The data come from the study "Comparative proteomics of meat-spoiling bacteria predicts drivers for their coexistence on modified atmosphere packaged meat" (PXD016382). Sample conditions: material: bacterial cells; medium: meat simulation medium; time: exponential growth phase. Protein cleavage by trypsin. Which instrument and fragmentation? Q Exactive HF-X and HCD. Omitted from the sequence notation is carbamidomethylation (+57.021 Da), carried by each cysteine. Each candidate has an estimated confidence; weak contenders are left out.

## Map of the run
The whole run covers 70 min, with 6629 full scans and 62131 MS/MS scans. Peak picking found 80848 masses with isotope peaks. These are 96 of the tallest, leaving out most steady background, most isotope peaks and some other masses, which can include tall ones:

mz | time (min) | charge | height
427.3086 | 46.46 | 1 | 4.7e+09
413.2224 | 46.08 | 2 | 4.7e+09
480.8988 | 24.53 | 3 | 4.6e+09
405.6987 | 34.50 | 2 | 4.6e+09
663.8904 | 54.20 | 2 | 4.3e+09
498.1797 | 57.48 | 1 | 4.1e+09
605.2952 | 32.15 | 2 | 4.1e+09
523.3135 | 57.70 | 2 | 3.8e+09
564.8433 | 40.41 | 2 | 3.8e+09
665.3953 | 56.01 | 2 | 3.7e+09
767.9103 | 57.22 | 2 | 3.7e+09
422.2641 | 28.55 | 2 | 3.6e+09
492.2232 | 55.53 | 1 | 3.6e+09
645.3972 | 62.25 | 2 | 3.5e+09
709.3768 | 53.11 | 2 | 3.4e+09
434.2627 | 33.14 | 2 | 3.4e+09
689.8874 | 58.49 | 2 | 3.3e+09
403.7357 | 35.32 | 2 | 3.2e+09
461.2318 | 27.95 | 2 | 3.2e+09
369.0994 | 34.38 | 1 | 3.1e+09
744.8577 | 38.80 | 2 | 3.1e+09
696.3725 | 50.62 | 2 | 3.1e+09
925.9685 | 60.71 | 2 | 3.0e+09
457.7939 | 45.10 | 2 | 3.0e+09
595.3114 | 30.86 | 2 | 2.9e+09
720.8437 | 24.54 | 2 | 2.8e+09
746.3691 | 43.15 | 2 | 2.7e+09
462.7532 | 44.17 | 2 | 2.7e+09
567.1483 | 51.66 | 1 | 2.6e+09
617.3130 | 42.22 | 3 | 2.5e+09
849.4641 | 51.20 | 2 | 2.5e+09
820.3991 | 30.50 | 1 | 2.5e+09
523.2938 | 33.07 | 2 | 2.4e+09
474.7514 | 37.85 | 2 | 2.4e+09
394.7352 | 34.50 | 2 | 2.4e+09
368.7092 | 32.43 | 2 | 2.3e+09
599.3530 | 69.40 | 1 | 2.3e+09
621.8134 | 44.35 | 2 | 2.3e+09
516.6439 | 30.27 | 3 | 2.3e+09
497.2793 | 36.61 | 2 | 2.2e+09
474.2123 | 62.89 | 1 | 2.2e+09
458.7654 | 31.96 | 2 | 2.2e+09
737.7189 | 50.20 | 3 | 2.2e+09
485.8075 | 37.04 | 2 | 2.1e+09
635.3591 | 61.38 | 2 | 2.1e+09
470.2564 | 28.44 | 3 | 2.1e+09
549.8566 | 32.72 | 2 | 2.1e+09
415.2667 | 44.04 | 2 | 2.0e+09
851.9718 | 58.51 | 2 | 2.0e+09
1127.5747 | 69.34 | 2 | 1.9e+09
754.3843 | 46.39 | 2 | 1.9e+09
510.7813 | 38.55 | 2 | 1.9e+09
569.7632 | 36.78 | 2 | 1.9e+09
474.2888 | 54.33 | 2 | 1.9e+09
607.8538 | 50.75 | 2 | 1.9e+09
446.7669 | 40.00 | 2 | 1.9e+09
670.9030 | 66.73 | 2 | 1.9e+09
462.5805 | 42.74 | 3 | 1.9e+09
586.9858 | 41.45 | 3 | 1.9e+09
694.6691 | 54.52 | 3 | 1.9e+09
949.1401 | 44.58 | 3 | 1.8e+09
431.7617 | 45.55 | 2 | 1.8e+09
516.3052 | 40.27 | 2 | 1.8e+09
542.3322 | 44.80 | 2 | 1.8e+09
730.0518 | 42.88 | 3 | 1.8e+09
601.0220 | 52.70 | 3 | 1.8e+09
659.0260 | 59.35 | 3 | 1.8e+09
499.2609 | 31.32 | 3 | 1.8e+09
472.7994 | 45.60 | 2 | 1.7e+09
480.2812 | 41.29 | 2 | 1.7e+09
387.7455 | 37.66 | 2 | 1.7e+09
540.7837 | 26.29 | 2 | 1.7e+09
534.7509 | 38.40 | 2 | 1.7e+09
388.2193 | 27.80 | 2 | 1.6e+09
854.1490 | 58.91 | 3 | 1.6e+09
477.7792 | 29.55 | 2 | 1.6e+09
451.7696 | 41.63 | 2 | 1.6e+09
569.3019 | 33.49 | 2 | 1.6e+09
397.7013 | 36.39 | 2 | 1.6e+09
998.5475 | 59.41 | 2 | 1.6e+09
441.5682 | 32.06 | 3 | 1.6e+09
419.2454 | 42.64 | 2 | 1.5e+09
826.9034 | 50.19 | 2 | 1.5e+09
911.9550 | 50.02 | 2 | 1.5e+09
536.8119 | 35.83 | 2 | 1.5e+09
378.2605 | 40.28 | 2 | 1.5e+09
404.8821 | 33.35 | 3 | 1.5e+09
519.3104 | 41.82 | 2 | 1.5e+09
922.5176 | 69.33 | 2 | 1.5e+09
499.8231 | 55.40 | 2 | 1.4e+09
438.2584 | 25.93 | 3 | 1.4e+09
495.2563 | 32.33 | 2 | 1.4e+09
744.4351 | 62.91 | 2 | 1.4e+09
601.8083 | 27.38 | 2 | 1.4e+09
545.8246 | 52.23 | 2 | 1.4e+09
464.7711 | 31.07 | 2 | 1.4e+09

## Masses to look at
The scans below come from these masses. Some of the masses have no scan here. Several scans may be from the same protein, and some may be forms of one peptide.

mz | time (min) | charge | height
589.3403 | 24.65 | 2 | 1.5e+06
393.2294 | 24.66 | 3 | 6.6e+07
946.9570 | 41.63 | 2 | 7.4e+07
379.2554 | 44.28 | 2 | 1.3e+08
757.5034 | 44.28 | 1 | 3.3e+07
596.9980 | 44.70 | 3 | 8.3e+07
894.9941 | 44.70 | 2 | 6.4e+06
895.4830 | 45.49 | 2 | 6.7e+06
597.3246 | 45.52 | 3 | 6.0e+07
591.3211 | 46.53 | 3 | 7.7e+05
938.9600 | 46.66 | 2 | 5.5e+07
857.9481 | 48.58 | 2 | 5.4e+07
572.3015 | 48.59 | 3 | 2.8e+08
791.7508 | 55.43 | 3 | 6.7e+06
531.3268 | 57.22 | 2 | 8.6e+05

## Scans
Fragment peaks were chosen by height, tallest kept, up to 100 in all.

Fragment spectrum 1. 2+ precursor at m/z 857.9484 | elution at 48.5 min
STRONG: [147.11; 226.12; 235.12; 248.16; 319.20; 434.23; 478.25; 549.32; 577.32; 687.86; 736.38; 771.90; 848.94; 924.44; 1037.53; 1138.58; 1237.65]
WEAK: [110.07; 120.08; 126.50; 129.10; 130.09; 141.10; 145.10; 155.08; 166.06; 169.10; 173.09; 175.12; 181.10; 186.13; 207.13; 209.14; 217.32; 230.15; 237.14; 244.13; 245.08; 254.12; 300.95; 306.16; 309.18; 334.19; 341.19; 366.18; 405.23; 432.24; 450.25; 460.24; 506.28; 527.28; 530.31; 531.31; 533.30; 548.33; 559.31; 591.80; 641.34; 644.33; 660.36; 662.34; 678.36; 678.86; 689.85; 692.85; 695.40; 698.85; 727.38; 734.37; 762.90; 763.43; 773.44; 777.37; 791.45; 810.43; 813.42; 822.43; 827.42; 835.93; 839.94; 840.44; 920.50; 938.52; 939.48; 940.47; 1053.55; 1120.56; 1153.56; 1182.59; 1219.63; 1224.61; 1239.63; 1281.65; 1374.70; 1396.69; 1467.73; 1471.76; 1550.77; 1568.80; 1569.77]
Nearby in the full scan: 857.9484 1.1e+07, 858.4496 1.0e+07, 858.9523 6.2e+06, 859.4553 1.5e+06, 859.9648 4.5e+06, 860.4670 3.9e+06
Best match: ATAPHVTLFDEVDATK
ID confidence: secure
From: Dihydrolipoamide acetyltransferase component of pyruvate dehydrogenase complex (RAK27_16750, A0AAW9K7Y3)
Fragment ions: imm(H) at 110.07; imm(F) at 120.08; y1-H2O at 129.10; y1-NH3 at 130.09; internal AP-CO at 141.10; a2 at 145.10; y1 at 147.11; b2-H2O at 155.08; internal AP at 169.10; b2 at 173.09; internal PH-CO at 207.13; internal HV-CO at 209.14; b3-H2O at 226.12; y2-H2O at 230.15; internal PH at 235.12; internal HV at 237.14; b3 at 244.13; internal DE at 245.08; y2 at 248.16; internal APH at 306.16; y3 at 319.20; internal PHV at 334.19; b4 at 341.19; internal APHV at 405.23; y4 at 434.23; a5 at 450.25; b5-H2O at 460.24; b5 at 478.25; b10²⁺ at 527.28; y5 at 533.30; internal PHVTL at 548.33; a6 at 549.32; b6-H2O at 559.31; b6 at 577.32; b11²⁺ at 591.80; b12²⁺ at 641.34; y6-H2O at 644.33; b7-H2O at 660.36; y6 at 662.34; b7 at 678.36; y12-H2O²⁺ at 678.86; y12²⁺ at 687.86; b13-H2O²⁺ at 689.85; internal PHVTLF at 695.40; b13²⁺ at 698.85; y13-H2O²⁺ at 727.38; b14²⁺ at 734.37; y13²⁺ at 736.38; y14-H2O²⁺ at 762.90; y14²⁺ at 771.90; b8-H2O at 773.44; y7 at 777.37; b8 at 791.45; y15-H2O²⁺ at 813.42; y15²⁺ at 822.43; parent-H2O²⁺ at 848.94; b9-H2O at 920.50; y8 at 924.44; b9 at 938.52; y9 at 1037.53; b10 at 1053.55; y10-H2O at 1120.56; y10 at 1138.58; b11 at 1182.59; y11-H2O at 1219.63; y11 at 1237.65; b12 at 1281.65; y12 at 1374.70; b13 at 1396.69; b14 at 1467.73; y13 at 1471.76; b15-H2O at 1550.77

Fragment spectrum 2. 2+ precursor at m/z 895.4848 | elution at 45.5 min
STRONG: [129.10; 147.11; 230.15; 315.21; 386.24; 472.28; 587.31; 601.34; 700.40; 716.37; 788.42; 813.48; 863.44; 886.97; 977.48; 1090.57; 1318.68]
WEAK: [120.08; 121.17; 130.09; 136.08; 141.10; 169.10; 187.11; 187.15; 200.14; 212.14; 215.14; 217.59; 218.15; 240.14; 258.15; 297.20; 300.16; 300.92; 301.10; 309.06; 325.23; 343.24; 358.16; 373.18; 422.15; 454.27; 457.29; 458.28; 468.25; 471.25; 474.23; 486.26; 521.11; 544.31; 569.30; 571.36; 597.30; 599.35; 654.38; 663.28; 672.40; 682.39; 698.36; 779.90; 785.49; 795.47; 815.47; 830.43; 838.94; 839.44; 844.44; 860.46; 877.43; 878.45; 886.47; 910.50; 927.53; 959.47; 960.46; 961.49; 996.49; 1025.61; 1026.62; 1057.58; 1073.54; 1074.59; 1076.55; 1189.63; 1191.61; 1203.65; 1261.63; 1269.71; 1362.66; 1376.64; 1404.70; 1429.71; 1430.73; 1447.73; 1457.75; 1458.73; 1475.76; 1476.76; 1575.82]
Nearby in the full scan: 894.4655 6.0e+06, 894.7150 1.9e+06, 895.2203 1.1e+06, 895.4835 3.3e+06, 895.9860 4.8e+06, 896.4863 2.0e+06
Best match: ITKEDILNFN(deam)GSAAPAK
ID confidence: secure
From: Dihydrolipoamide acetyltransferase component of pyruvate dehydrogenase complex (RAK27_16750, A0AAW9K7Y3)
Fragment ions: imm(F) at 120.08; y1-H2O at 129.10; y1-NH3 at 130.09; internal AP-CO at 141.10; y1 at 147.11; internal AP at 169.10; a2 at 187.15; y2-H2O at 200.14; internal TK-H2O at 212.14; b2 at 215.14; y2 at 218.15; internal TK at 230.15; internal AAP at 240.14; internal KE at 258.15; y3-H2O at 297.20; y3 at 315.21; b3-H2O at 325.23; b3 at 343.24; internal EDI at 358.16; internal KED at 373.18; y4 at 386.24; b4-H2O at 454.27; y5 at 457.29; internal EDIL at 471.25; b4 at 472.28; internal TKED at 474.23; internal KEDI at 486.26; y6 at 544.31; b5-H2O at 569.30; b5 at 587.31; y7 at 601.34; a6 at 672.40; b6-H2O at 682.39; y8-H2O at 698.36; b6 at 700.40; y8 at 716.37; y15-NH3²⁺ at 779.90; a7 at 785.49; y15²⁺ at 788.42; b7-H2O at 795.47; b7 at 813.48; y16-NH3²⁺ at 830.43; y16²⁺ at 838.94; y16²⁺ iso1 at 839.44; y9 at 863.44; parent-H2O²⁺ at 886.47; parent-NH3²⁺ at 886.97; b8-NH3 at 910.50; b8 at 927.53; y10-H2O at 959.47; y10-NH3 at 960.46; y10 at 977.48; b9-NH3 at 1057.58; y11-NH3 at 1073.54; b9 at 1074.59; y11 at 1090.57; b10 at 1189.63; y12 at 1203.65; y13 at 1318.68; y14-H2O at 1429.71; y14 at 1447.73; b14-H2O at 1457.75; b14-NH3 at 1458.73; b14 at 1475.76; b14 iso1 at 1476.76; y15 at 1575.82

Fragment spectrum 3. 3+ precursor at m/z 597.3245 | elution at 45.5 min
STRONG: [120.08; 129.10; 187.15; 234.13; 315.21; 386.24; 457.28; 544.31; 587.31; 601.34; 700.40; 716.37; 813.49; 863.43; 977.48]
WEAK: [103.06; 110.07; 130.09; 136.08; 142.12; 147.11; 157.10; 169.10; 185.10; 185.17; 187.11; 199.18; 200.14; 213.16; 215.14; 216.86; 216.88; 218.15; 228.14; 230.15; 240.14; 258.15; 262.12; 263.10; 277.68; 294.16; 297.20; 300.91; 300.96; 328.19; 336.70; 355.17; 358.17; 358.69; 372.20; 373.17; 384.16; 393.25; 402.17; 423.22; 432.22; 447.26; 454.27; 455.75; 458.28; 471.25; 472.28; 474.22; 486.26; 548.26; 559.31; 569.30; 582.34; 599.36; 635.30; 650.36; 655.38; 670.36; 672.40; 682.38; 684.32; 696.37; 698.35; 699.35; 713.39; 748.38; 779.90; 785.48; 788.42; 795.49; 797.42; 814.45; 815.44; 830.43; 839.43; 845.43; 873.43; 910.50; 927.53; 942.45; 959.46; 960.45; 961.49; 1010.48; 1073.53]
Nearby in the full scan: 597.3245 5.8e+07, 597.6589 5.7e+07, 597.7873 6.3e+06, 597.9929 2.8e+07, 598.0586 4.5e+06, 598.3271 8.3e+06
The same neutral mass as scan 2, at another charge and at about the same time. The peaks in common include scan 2's y4, y5, y6, y7, y8, y9, y10 and y15²⁺.
Best match: ITKEDILNFN(deam)GSAAPAK
ID confidence: secure
From: Dihydrolipoamide acetyltransferase component of pyruvate dehydrogenase complex (RAK27_16750, A0AAW9K7Y3)
Fragment ions: imm(F) at 120.08; y1-H2O at 129.10; y1-NH3 at 130.09; y1 at 147.11; internal AP at 169.10; a2 at 187.15; y2-H2O at 200.14; b2 at 215.14; y2 at 218.15; internal LN at 228.14; internal TK at 230.15; internal NF-CO at 234.13; internal AAP at 240.14; internal KE at 258.15; internal NF at 262.12; internal FN(deam) at 263.10; b5²⁺ at 294.16; y3-H2O at 297.20; y3 at 315.21; internal KED-H2O at 355.17; internal EDI at 358.17; y8²⁺ at 358.69; internal KED at 373.17; y4 at 386.24; y9-H2O²⁺ at 423.22; y9²⁺ at 432.22; b4-H2O at 454.27; b8-NH3²⁺ at 455.75; y5 at 457.28; internal EDIL at 471.25; b4 at 472.28; internal TKED at 474.22; internal KEDI at 486.26; y6 at 544.31; a5 at 559.31; b5-H2O at 569.30; b5 at 587.31; y7 at 601.34; a6 at 672.40; b6-H2O at 682.38; y8-H2O at 698.35; y8-NH3 at 699.35; b6 at 700.40; y8 at 716.37; y15-NH3²⁺ at 779.90; a7 at 785.48; y15²⁺ at 788.42; b7 at 813.49; y16-NH3²⁺ at 830.43; y9-H2O at 845.43; y9 at 863.43; b8-NH3 at 910.50; b8 at 927.53; y10-H2O at 959.46; y10-NH3 at 960.45; y10 at 977.48; y11-NH3 at 1073.53

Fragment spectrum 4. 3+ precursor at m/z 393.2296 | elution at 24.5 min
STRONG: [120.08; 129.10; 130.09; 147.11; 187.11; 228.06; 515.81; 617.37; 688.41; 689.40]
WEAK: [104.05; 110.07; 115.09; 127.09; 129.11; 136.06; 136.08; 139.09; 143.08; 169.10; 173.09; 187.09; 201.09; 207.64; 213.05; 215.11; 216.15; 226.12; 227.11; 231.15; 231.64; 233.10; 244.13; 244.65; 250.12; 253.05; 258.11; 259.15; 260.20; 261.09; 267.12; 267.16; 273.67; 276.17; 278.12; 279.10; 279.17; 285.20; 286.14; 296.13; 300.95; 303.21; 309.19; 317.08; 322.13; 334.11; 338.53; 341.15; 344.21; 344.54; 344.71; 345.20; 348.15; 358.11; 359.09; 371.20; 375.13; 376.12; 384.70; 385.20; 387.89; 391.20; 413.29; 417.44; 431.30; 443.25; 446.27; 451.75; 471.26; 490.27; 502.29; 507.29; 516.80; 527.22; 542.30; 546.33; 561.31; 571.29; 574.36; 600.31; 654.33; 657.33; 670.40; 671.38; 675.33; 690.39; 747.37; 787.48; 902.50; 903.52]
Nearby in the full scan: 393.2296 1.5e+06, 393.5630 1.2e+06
Best match: FKDVAADKGVK
ID confidence: secure
From: Dihydrolipoamide acetyltransferase component of pyruvate dehydrogenase complex (RAK27_16750, A0AAW9K7Y3)
Fragment ions: imm(F) at 120.08; y1-H2O at 129.10; y1-NH3 at 130.09; y1 at 147.11; y4-NH3²⁺ at 207.64; y4²⁺ at 216.15; internal AAD at 258.11; b2-NH3 at 259.15; y5²⁺ at 273.67; b2 at 276.17; y3-H2O at 285.20; internal DVA at 286.14; y3 at 303.21; y6²⁺ at 309.19; y10³⁺ at 344.21; y7²⁺ at 344.71; b3 at 391.20; y4-H2O at 413.29; y4 at 431.30; y9-NH3²⁺ at 443.25; y9²⁺ at 451.75; b4 at 490.27; y10-NH3²⁺ at 507.29; y10²⁺ at 515.81; y5 at 546.33; b5 at 561.31; y6 at 617.37; y7-H2O at 670.40; y7-NH3 at 671.38; y7 at 688.41; b7 at 747.37; y8 at 787.48; y9 at 902.50

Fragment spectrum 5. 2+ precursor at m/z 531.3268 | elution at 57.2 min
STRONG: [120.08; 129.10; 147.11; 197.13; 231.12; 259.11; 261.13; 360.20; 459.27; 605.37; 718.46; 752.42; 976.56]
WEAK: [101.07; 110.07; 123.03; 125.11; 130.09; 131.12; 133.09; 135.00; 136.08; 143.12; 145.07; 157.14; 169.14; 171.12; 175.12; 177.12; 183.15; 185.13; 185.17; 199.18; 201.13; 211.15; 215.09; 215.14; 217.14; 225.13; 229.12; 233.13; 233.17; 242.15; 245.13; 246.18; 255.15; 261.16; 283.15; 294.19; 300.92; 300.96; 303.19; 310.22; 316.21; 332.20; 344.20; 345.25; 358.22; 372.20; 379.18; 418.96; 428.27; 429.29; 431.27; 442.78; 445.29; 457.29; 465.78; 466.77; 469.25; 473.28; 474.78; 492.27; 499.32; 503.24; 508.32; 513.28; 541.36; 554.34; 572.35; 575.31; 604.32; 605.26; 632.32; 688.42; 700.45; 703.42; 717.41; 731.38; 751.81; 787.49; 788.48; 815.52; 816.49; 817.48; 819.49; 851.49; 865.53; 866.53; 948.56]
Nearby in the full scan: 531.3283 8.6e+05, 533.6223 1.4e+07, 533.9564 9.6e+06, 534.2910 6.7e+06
Best match: LT(-h2o)FLPYVVK
ID confidence: probable
From: Dihydrolipoamide acetyltransferase component of pyruvate dehydrogenase complex (RAK27_16750, A0AAW9K7Y3)
Fragment ions: imm(F) at 120.08; y1-H2O at 129.10; y1-NH3 at 130.09; imm(Y) at 136.08; y1 at 147.11; a2 at 169.14; b2 at 197.13; y2 at 246.18; y5²⁺ at 303.19; a3 at 316.21; b3 at 344.20; y3 at 345.25; internal FLP at 358.22; internal PYV at 360.20; a4 at 429.29; b4 at 457.29; internal PYVV at 459.27; y8-H2O²⁺ at 465.78; internal LPYV at 473.28; y4 at 508.32; b5 at 554.34; y5 at 605.37; b6 at 717.41; y6 at 718.46; y7 at 865.53; y8 at 948.56

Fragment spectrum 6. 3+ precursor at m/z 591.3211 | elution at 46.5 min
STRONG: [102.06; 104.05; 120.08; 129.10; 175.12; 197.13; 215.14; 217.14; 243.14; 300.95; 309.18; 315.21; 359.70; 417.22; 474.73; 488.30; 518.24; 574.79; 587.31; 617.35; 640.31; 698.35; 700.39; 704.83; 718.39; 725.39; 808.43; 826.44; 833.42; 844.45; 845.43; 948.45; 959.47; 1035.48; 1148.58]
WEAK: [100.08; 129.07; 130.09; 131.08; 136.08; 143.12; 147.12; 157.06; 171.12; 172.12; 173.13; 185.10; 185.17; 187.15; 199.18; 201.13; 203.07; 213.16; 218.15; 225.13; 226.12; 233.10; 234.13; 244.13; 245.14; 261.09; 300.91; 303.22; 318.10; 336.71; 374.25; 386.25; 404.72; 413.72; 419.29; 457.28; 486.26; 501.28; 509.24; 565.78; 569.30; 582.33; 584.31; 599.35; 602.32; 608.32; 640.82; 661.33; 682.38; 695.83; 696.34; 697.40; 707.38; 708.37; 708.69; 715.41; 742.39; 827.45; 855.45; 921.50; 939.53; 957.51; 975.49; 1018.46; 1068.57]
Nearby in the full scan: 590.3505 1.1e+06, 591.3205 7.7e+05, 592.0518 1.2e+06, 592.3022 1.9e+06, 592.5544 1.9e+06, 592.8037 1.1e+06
Against scan 3, this peptide measures about 18.01 Da lighter. The peaks in common include that scan's b2, b5, b6, y1, y2, y3, y4 and y5. Moved by the same mass: scan 3's y8 to 698.35, y9 to 845.43, y10 to 959.47.
Best match: ITKEDILNFN(-nh3)GSAAPAK
ID confidence: uncertain
From: Dihydrolipoamide acetyltransferase component of pyruvate dehydrogenase complex (RAK27_16750, A0AAW9K7Y3), if the peptide is right
Fragment ions: imm(E) at 102.06; imm(F) at 120.08; y1-H2O at 129.10; y1-NH3 at 130.09; y1 at 147.12; a2 at 187.15; b2-H2O at 197.13; y2-NH3 at 201.13; b2 at 215.14; y2 at 218.15; y3 at 315.21; y4 at 386.25; y5 at 457.28; internal KEDI at 486.26; b5-H2O at 569.30; y7-NH3 at 584.31; b5 at 587.31; b6-H2O at 682.38; y8 at 698.35; b6 at 700.39; y9 at 845.43; y10 at 959.47

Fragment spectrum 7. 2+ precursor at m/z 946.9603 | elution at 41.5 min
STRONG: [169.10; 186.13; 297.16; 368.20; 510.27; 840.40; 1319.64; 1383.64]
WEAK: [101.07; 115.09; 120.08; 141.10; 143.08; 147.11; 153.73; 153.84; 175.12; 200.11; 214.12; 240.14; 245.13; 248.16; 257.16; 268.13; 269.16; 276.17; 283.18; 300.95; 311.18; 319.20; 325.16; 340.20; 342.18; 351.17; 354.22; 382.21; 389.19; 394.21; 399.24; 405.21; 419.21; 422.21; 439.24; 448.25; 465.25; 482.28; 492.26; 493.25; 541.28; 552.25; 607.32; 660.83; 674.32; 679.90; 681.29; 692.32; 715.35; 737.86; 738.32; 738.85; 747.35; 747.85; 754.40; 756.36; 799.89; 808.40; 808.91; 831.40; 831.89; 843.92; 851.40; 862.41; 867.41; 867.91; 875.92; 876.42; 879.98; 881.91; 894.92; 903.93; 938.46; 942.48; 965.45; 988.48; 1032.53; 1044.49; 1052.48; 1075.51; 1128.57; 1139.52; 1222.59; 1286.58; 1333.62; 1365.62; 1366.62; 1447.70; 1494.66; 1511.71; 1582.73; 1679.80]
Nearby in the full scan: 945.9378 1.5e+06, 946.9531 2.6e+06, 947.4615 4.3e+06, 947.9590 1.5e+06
Best match: AAAPAQPFSSNLGEM(ox)ETR
ID confidence: secure
From: Dihydrolipoamide acetyltransferase component of pyruvate dehydrogenase complex (RAK27_16750, A0AAW9K7Y3)
Fragment ions: imm(Q) at 101.07; a2 at 115.09; imm(F) at 120.08; internal AP-CO at 141.10; b2 at 143.08; internal AP at 169.10; y1 at 175.12; a3 at 186.13; internal AQ at 200.11; b3 at 214.12; internal AAP at 240.14; internal PF at 245.13; y2 at 276.17; a4 at 283.18; internal PAQ at 297.16; b4 at 311.18; a5 at 354.22; internal APAQ at 368.20; b5 at 382.21; internal PAQP at 394.21; y3 at 405.21; a6 at 482.28; b6-H2O at 492.26; b6-NH3 at 493.25; b6 at 510.27; internal PAQPF at 541.28; y4 at 552.25; y6-CH4SO at 674.32; y5 at 681.29; y12²⁺ at 692.32; y6 at 738.32; y13-H2O²⁺ at 747.35; y13-H2O²⁺ iso1 at 747.85; b8 at 754.40; y13²⁺ at 756.36; y15-CH4SO²⁺ at 808.40; y15-CH4SO²⁺ iso1 at 808.91; y15-H2O²⁺ at 831.40; y15-NH3²⁺ at 831.89; y15²⁺ at 840.40; y16-CH4SO²⁺ at 843.92; y7 at 851.40; y16-NH3²⁺ at 867.41; y16-NH3²⁺ iso1 at 867.91; y16²⁺ at 875.92; y16²⁺ iso1 at 876.42; y8 at 965.45; y9-CH4SO at 988.48; y9 at 1052.48; y10-CH4SO at 1075.51; y10 at 1139.52; y11-CH4SO at 1222.59; y11 at 1286.58; y12-CH4SO at 1319.64; y12-H2O at 1365.62; y12-NH3 at 1366.62; y12 at 1383.64; y13-CH4SO at 1447.70; y13-NH3 at 1494.66; y13 at 1511.71; y14 at 1582.73; y15 at 1679.80

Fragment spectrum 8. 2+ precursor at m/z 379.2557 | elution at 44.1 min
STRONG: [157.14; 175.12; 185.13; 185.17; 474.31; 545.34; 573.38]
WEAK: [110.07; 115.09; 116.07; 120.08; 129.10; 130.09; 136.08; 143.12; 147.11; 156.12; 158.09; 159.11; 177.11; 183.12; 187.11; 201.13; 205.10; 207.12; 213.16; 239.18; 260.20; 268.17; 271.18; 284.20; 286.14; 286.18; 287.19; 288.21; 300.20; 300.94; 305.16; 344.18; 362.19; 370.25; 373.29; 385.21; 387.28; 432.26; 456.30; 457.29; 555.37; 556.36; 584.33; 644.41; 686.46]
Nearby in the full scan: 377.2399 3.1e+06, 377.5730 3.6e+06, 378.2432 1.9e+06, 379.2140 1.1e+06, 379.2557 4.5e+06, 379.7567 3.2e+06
Best match: ALVSVLR
ID confidence: secure
From: Dihydrolipoamide acetyltransferase component of pyruvate dehydrogenase complex (RAK27_16750, A0AAW9K7Y3)
Fragment ions: a2 at 157.14; y1-NH3 at 158.09; internal VS-CO at 159.11; y1 at 175.12; b2 at 185.13; internal VS at 187.11; internal VSV-H2O at 268.17; y2-NH3 at 271.18; b3 at 284.20; internal VSV at 286.18; y5²⁺ at 287.19; y2 at 288.21; internal LVS at 300.20; parent-H2O²⁺ at 370.25; y3 at 387.28; y4-H2O at 456.30; y4-NH3 at 457.29; y4 at 474.31; y5-H2O at 555.37; y5-NH3 at 556.36; y5 at 573.38; y6 at 686.46
Probable co-eluting peptide: IVGDLLK, charge 2, m/z 379.25; its peaks: y1 at 147.11; b2 at 213.16; y2 at 260.20; y3 at 373.29; b4 at 385.21; y5 at 545.34; y6 at 644.41

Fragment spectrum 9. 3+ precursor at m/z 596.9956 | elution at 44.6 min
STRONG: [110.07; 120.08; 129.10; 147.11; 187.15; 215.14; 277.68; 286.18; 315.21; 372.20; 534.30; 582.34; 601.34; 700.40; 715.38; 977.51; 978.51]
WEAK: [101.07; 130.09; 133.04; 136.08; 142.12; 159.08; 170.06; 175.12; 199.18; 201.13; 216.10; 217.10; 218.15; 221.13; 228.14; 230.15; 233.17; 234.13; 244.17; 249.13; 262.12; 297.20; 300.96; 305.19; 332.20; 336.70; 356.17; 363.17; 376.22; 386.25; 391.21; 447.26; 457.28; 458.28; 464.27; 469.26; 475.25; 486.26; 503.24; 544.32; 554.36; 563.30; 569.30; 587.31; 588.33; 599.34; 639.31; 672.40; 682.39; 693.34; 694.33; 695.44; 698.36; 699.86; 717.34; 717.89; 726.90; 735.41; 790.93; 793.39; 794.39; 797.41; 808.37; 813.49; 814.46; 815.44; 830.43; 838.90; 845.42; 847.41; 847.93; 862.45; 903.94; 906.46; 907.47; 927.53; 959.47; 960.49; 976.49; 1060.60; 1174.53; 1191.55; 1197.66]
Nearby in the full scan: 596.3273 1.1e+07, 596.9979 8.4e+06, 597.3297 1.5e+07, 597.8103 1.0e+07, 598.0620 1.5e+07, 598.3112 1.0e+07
Against scan 3, this peptide measures about 0.99 Da lighter. The peaks in common include scan 3's b8, y1, y2, y3, y4, y5, y6 and y7. Moved by the same mass: scan 3's y8 to 715.38, y9 to 862.45, y10 to 976.49.
Best match: ITKEDILNFNGSAAPAK
ID confidence: secure
From: Dihydrolipoamide acetyltransferase component of pyruvate dehydrogenase complex (RAK27_16750, A0AAW9K7Y3)
Fragment ions: imm(F) at 120.08; y1-H2O at 129.10; y1-NH3 at 130.09; y1 at 147.11; internal SA at 159.08; a2 at 187.15; y2-NH3 at 201.13; b2 at 215.14; internal GSA at 216.10; y2 at 218.15; internal LN at 228.14; internal TK at 230.15; internal NF-CO at 234.13; internal NF at 262.12; y3-H2O at 297.20; y3 at 315.21; y4 at 386.25; y5 at 457.28; b8²⁺ at 464.27; internal KEDI at 486.26; y6 at 544.32; b5-H2O at 569.30; b5 at 587.31; y7 at 601.34; a6 at 672.40; b6-H2O at 682.39; y8-NH3 at 698.36; b6 at 700.40; y8 at 715.38; b7 at 813.49; y9-NH3 at 845.42; y9 at 862.45; b8 at 927.53; y10-NH3 at 959.47; y10 at 976.49
Probable co-eluting peptide: TRNPIIFAFHPSAQNCSAASAK, charge 4, m/z 597.81; its peaks: y3 at 305.19; b3 at 372.20; y4 at 376.22; y5 at 447.26; b4 at 469.26; y6 at 534.30; b5 at 582.34; y7 at 694.33; y8 at 808.37; y12 at 1191.55; b10 at 1197.66

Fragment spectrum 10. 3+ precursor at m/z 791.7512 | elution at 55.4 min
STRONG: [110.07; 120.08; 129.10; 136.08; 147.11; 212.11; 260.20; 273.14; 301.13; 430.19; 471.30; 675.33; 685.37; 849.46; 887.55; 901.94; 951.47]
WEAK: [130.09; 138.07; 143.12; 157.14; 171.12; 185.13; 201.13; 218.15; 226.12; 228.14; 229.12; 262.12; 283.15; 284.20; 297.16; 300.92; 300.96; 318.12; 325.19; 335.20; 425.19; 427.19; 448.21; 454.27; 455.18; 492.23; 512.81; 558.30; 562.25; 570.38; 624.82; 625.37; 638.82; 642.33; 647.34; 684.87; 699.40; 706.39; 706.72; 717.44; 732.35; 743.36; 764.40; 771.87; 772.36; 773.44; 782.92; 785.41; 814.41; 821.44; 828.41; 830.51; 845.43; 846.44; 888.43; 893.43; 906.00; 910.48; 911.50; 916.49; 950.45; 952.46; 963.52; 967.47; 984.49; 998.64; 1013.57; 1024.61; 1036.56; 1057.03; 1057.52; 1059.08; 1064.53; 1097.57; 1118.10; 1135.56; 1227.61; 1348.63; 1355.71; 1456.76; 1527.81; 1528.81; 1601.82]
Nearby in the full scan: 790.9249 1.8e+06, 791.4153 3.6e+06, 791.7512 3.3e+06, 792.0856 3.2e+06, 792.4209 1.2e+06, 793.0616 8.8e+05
Best match: HYFNIGIATDTDHGLFVPNIK with an M+1 precursor
ID confidence: secure
From: Dihydrolipoamide acetyltransferase component of pyruvate dehydrogenase complex (RAK27_16750, A0AAW9K7Y3)
Fragment ions: imm(H) at 110.07; imm(F) at 120.08; y1-H2O at 129.10; y1-NH3 at 130.09; imm(Y) at 136.08; internal IG-CO at 143.12; y1 at 147.11; internal IA-CO at 157.14; internal IG at 171.12; internal IA at 185.13; internal PN at 212.11; internal NI at 228.14; y2 at 260.20; internal FN at 262.12; a2 at 273.14; internal IGI at 284.20; b2 at 301.13; internal PNI at 325.19; internal YFN at 425.19; b3-H2O at 430.19; b3 at 448.21; y4-NH3 at 454.27; y4 at 471.30; y9²⁺ at 512.81; b4 at 562.25; a5 at 647.34; b5 at 675.33; y6 at 717.44; b6 at 732.35; b13²⁺ at 743.36; y14²⁺ at 764.40; b14²⁺ at 771.87; b14²⁺ iso1 at 772.36; parent-H2O³⁺ at 785.41; b15²⁺ at 828.41; b7 at 845.43; b7 iso1 at 846.44; y16²⁺ at 849.46; y8 at 887.55; b16-NH3²⁺ at 893.43; b16²⁺ at 901.94; y17²⁺ at 906.00; b8 at 916.49; b17²⁺ at 951.47; y9 at 1024.61; y19²⁺ at 1036.56; b19²⁺ at 1057.03; b19²⁺ iso1 at 1057.52; y20²⁺ at 1118.10; b12 at 1348.63; y12 at 1355.71; y13 at 1456.76; y14 at 1527.81; y14 iso1 at 1528.81

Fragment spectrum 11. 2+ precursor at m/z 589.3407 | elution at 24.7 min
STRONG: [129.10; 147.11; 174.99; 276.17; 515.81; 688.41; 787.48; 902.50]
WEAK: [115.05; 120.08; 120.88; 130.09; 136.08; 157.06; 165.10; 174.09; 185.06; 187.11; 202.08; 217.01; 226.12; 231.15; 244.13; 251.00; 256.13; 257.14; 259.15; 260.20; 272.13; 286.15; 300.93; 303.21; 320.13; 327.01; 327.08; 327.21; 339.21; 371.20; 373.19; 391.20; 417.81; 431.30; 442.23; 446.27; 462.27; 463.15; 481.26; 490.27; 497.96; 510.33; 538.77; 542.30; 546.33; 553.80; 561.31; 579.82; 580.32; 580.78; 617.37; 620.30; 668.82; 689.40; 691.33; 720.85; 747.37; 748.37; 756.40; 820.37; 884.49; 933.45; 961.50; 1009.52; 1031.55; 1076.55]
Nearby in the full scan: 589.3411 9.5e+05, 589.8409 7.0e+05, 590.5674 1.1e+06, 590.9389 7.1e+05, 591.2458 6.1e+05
Same neutral mass as scan 4, in a different charge state and at about the same time. The peaks in common include that scan's y3, y4, y5, y6, y7, y8, y9 and y10²⁺.
Best match: FKDVAADKGVK
ID confidence: secure
From: Dihydrolipoamide acetyltransferase component of pyruvate dehydrogenase complex (RAK27_16750, A0AAW9K7Y3)
Fragment ions: imm(F) at 120.08; y1-H2O at 129.10; y1-NH3 at 130.09; y1 at 147.11; internal KD at 244.13; b2-NH3 at 259.15; b2 at 276.17; internal DVA at 286.15; y3 at 303.21; b3-H2O at 373.19; b3 at 391.20; y4 at 431.30; b4 at 490.27; y10²⁺ at 515.81; y5 at 546.33; b5 at 561.31; y6 at 617.37; y7 at 688.41; b7 at 747.37; y8 at 787.48; y9-H2O at 884.49; y9 at 902.50; b10 at 1031.55

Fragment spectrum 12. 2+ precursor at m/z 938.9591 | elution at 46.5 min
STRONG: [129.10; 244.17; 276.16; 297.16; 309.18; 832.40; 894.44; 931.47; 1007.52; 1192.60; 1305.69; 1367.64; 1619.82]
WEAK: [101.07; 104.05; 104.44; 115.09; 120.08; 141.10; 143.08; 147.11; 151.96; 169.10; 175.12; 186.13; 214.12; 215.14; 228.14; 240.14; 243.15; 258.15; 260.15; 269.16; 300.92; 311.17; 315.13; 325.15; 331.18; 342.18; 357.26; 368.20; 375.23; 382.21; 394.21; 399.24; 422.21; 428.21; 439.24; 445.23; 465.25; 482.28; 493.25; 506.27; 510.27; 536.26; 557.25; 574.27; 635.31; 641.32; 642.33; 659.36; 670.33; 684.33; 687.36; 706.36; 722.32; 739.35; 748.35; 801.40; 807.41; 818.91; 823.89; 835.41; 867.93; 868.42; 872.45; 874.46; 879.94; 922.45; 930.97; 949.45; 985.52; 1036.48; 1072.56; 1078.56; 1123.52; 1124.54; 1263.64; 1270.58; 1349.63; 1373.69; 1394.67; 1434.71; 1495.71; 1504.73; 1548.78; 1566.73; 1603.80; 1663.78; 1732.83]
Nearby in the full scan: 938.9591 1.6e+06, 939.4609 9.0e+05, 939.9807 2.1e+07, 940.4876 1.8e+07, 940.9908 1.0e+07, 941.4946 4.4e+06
Compared with scan 7, the neutral mass is about 16.00 Da lighter. Shared peaks include that scan's b2, b3, b4, b5, b6 and y1. Shifted by that mass: scan 7's y4 to 536.26, y6 to 722.32, y7 to 835.41, y8 to 949.45, y9 to 1036.48.
Best match: AAAPAQPFSSNLGEMETR
ID confidence: secure
From: Dihydrolipoamide acetyltransferase component of pyruvate dehydrogenase complex (RAK27_16750, A0AAW9K7Y3)
Fragment ions: imm(Q) at 101.07; imm(M) at 104.05; a2 at 115.09; imm(F) at 120.08; b2 at 143.08; y1 at 175.12; a3 at 186.13; b3 at 214.12; internal AAP at 240.14; internal PAQ at 297.16; b4 at 311.17; internal APAQ at 368.20; b5 at 382.21; internal PAQP at 394.21; a6 at 482.28; b6-NH3 at 493.25; b6 at 510.27; y4 at 536.26; y12²⁺ at 684.33; y6 at 722.32; y13-H2O²⁺ at 739.35; y13²⁺ at 748.35; y15-NH3²⁺ at 823.89; y15²⁺ at 832.40; y7 at 835.41; y16²⁺ at 867.93; y17-H2O²⁺ at 894.44; y8 at 949.45; y9 at 1036.48; y10 at 1123.52; y11 at 1270.58; y12-H2O at 1349.63; y12 at 1367.64; y13 at 1495.71; y14 at 1566.73; y15 at 1663.78

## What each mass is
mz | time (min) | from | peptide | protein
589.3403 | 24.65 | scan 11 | FKDVAADKGVK | Dihydrolipoamide acetyltransferase component of pyruvate dehydrogenase complex (A0AAW9K7Y3)
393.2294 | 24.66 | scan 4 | FKDVAADKGVK | Dihydrolipoamide acetyltransferase component of pyruvate dehydrogenase complex (A0AAW9K7Y3)
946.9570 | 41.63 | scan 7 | AAAPAQPFSSNLGEM(ox)ETR | Dihydrolipoamide acetyltransferase component of pyruvate dehydrogenase complex (A0AAW9K7Y3)
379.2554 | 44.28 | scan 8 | ALVSVLR | Dihydrolipoamide acetyltransferase component of pyruvate dehydrogenase complex (A0AAW9K7Y3)
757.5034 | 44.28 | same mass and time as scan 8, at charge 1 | ALVSVLR | Dihydrolipoamide acetyltransferase component of pyruvate dehydrogenase complex (A0AAW9K7Y3)
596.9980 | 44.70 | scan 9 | ITKEDILNFNGSAAPAK | Dihydrolipoamide acetyltransferase component of pyruvate dehydrogenase complex (A0AAW9K7Y3)
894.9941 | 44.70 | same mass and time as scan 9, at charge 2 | ITKEDILNFNGSAAPAK | Dihydrolipoamide acetyltransferase component of pyruvate dehydrogenase complex (A0AAW9K7Y3)
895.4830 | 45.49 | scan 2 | ITKEDILNFN(deam)GSAAPAK | Dihydrolipoamide acetyltransferase component of pyruvate dehydrogenase complex (A0AAW9K7Y3)
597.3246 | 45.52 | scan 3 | ITKEDILNFN(deam)GSAAPAK | Dihydrolipoamide acetyltransferase component of pyruvate dehydrogenase complex (A0AAW9K7Y3)
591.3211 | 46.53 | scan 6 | ITKEDILNFN(-nh3)GSAAPAK (uncertain) | Dihydrolipoamide acetyltransferase component of pyruvate dehydrogenase complex (A0AAW9K7Y3), if the peptide is right
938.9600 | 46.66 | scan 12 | AAAPAQPFSSNLGEMETR | Dihydrolipoamide acetyltransferase component of pyruvate dehydrogenase complex (A0AAW9K7Y3)
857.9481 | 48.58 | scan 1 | ATAPHVTLFDEVDATK | Dihydrolipoamide acetyltransferase component of pyruvate dehydrogenase complex (A0AAW9K7Y3)
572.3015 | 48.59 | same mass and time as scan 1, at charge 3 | ATAPHVTLFDEVDATK | Dihydrolipoamide acetyltransferase component of pyruvate dehydrogenase complex (A0AAW9K7Y3)
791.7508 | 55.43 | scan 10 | HYFNIGIATDTDHGLFVPNIK with an M+1 precursor | Dihydrolipoamide acetyltransferase component of pyruvate dehydrogenase complex (A0AAW9K7Y3)
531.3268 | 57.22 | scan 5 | LT(-h2o)FLPYVVK | Dihydrolipoamide acetyltransferase component of pyruvate dehydrogenase complex (A0AAW9K7Y3)

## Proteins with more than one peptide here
- Scans 1, 2, 3, 4, 5, 7, 8, 9, 10, 11 and 12: 7 peptides of Dihydrolipoamide acetyltransferase component of pyruvate dehydrogenase complex (RAK27_16750, A0AAW9K7Y3). These scans cover residues 261-277, 296-313, 332-347, 355-381 and 401-421 of its 542 residues. Scan 6 may belong here too.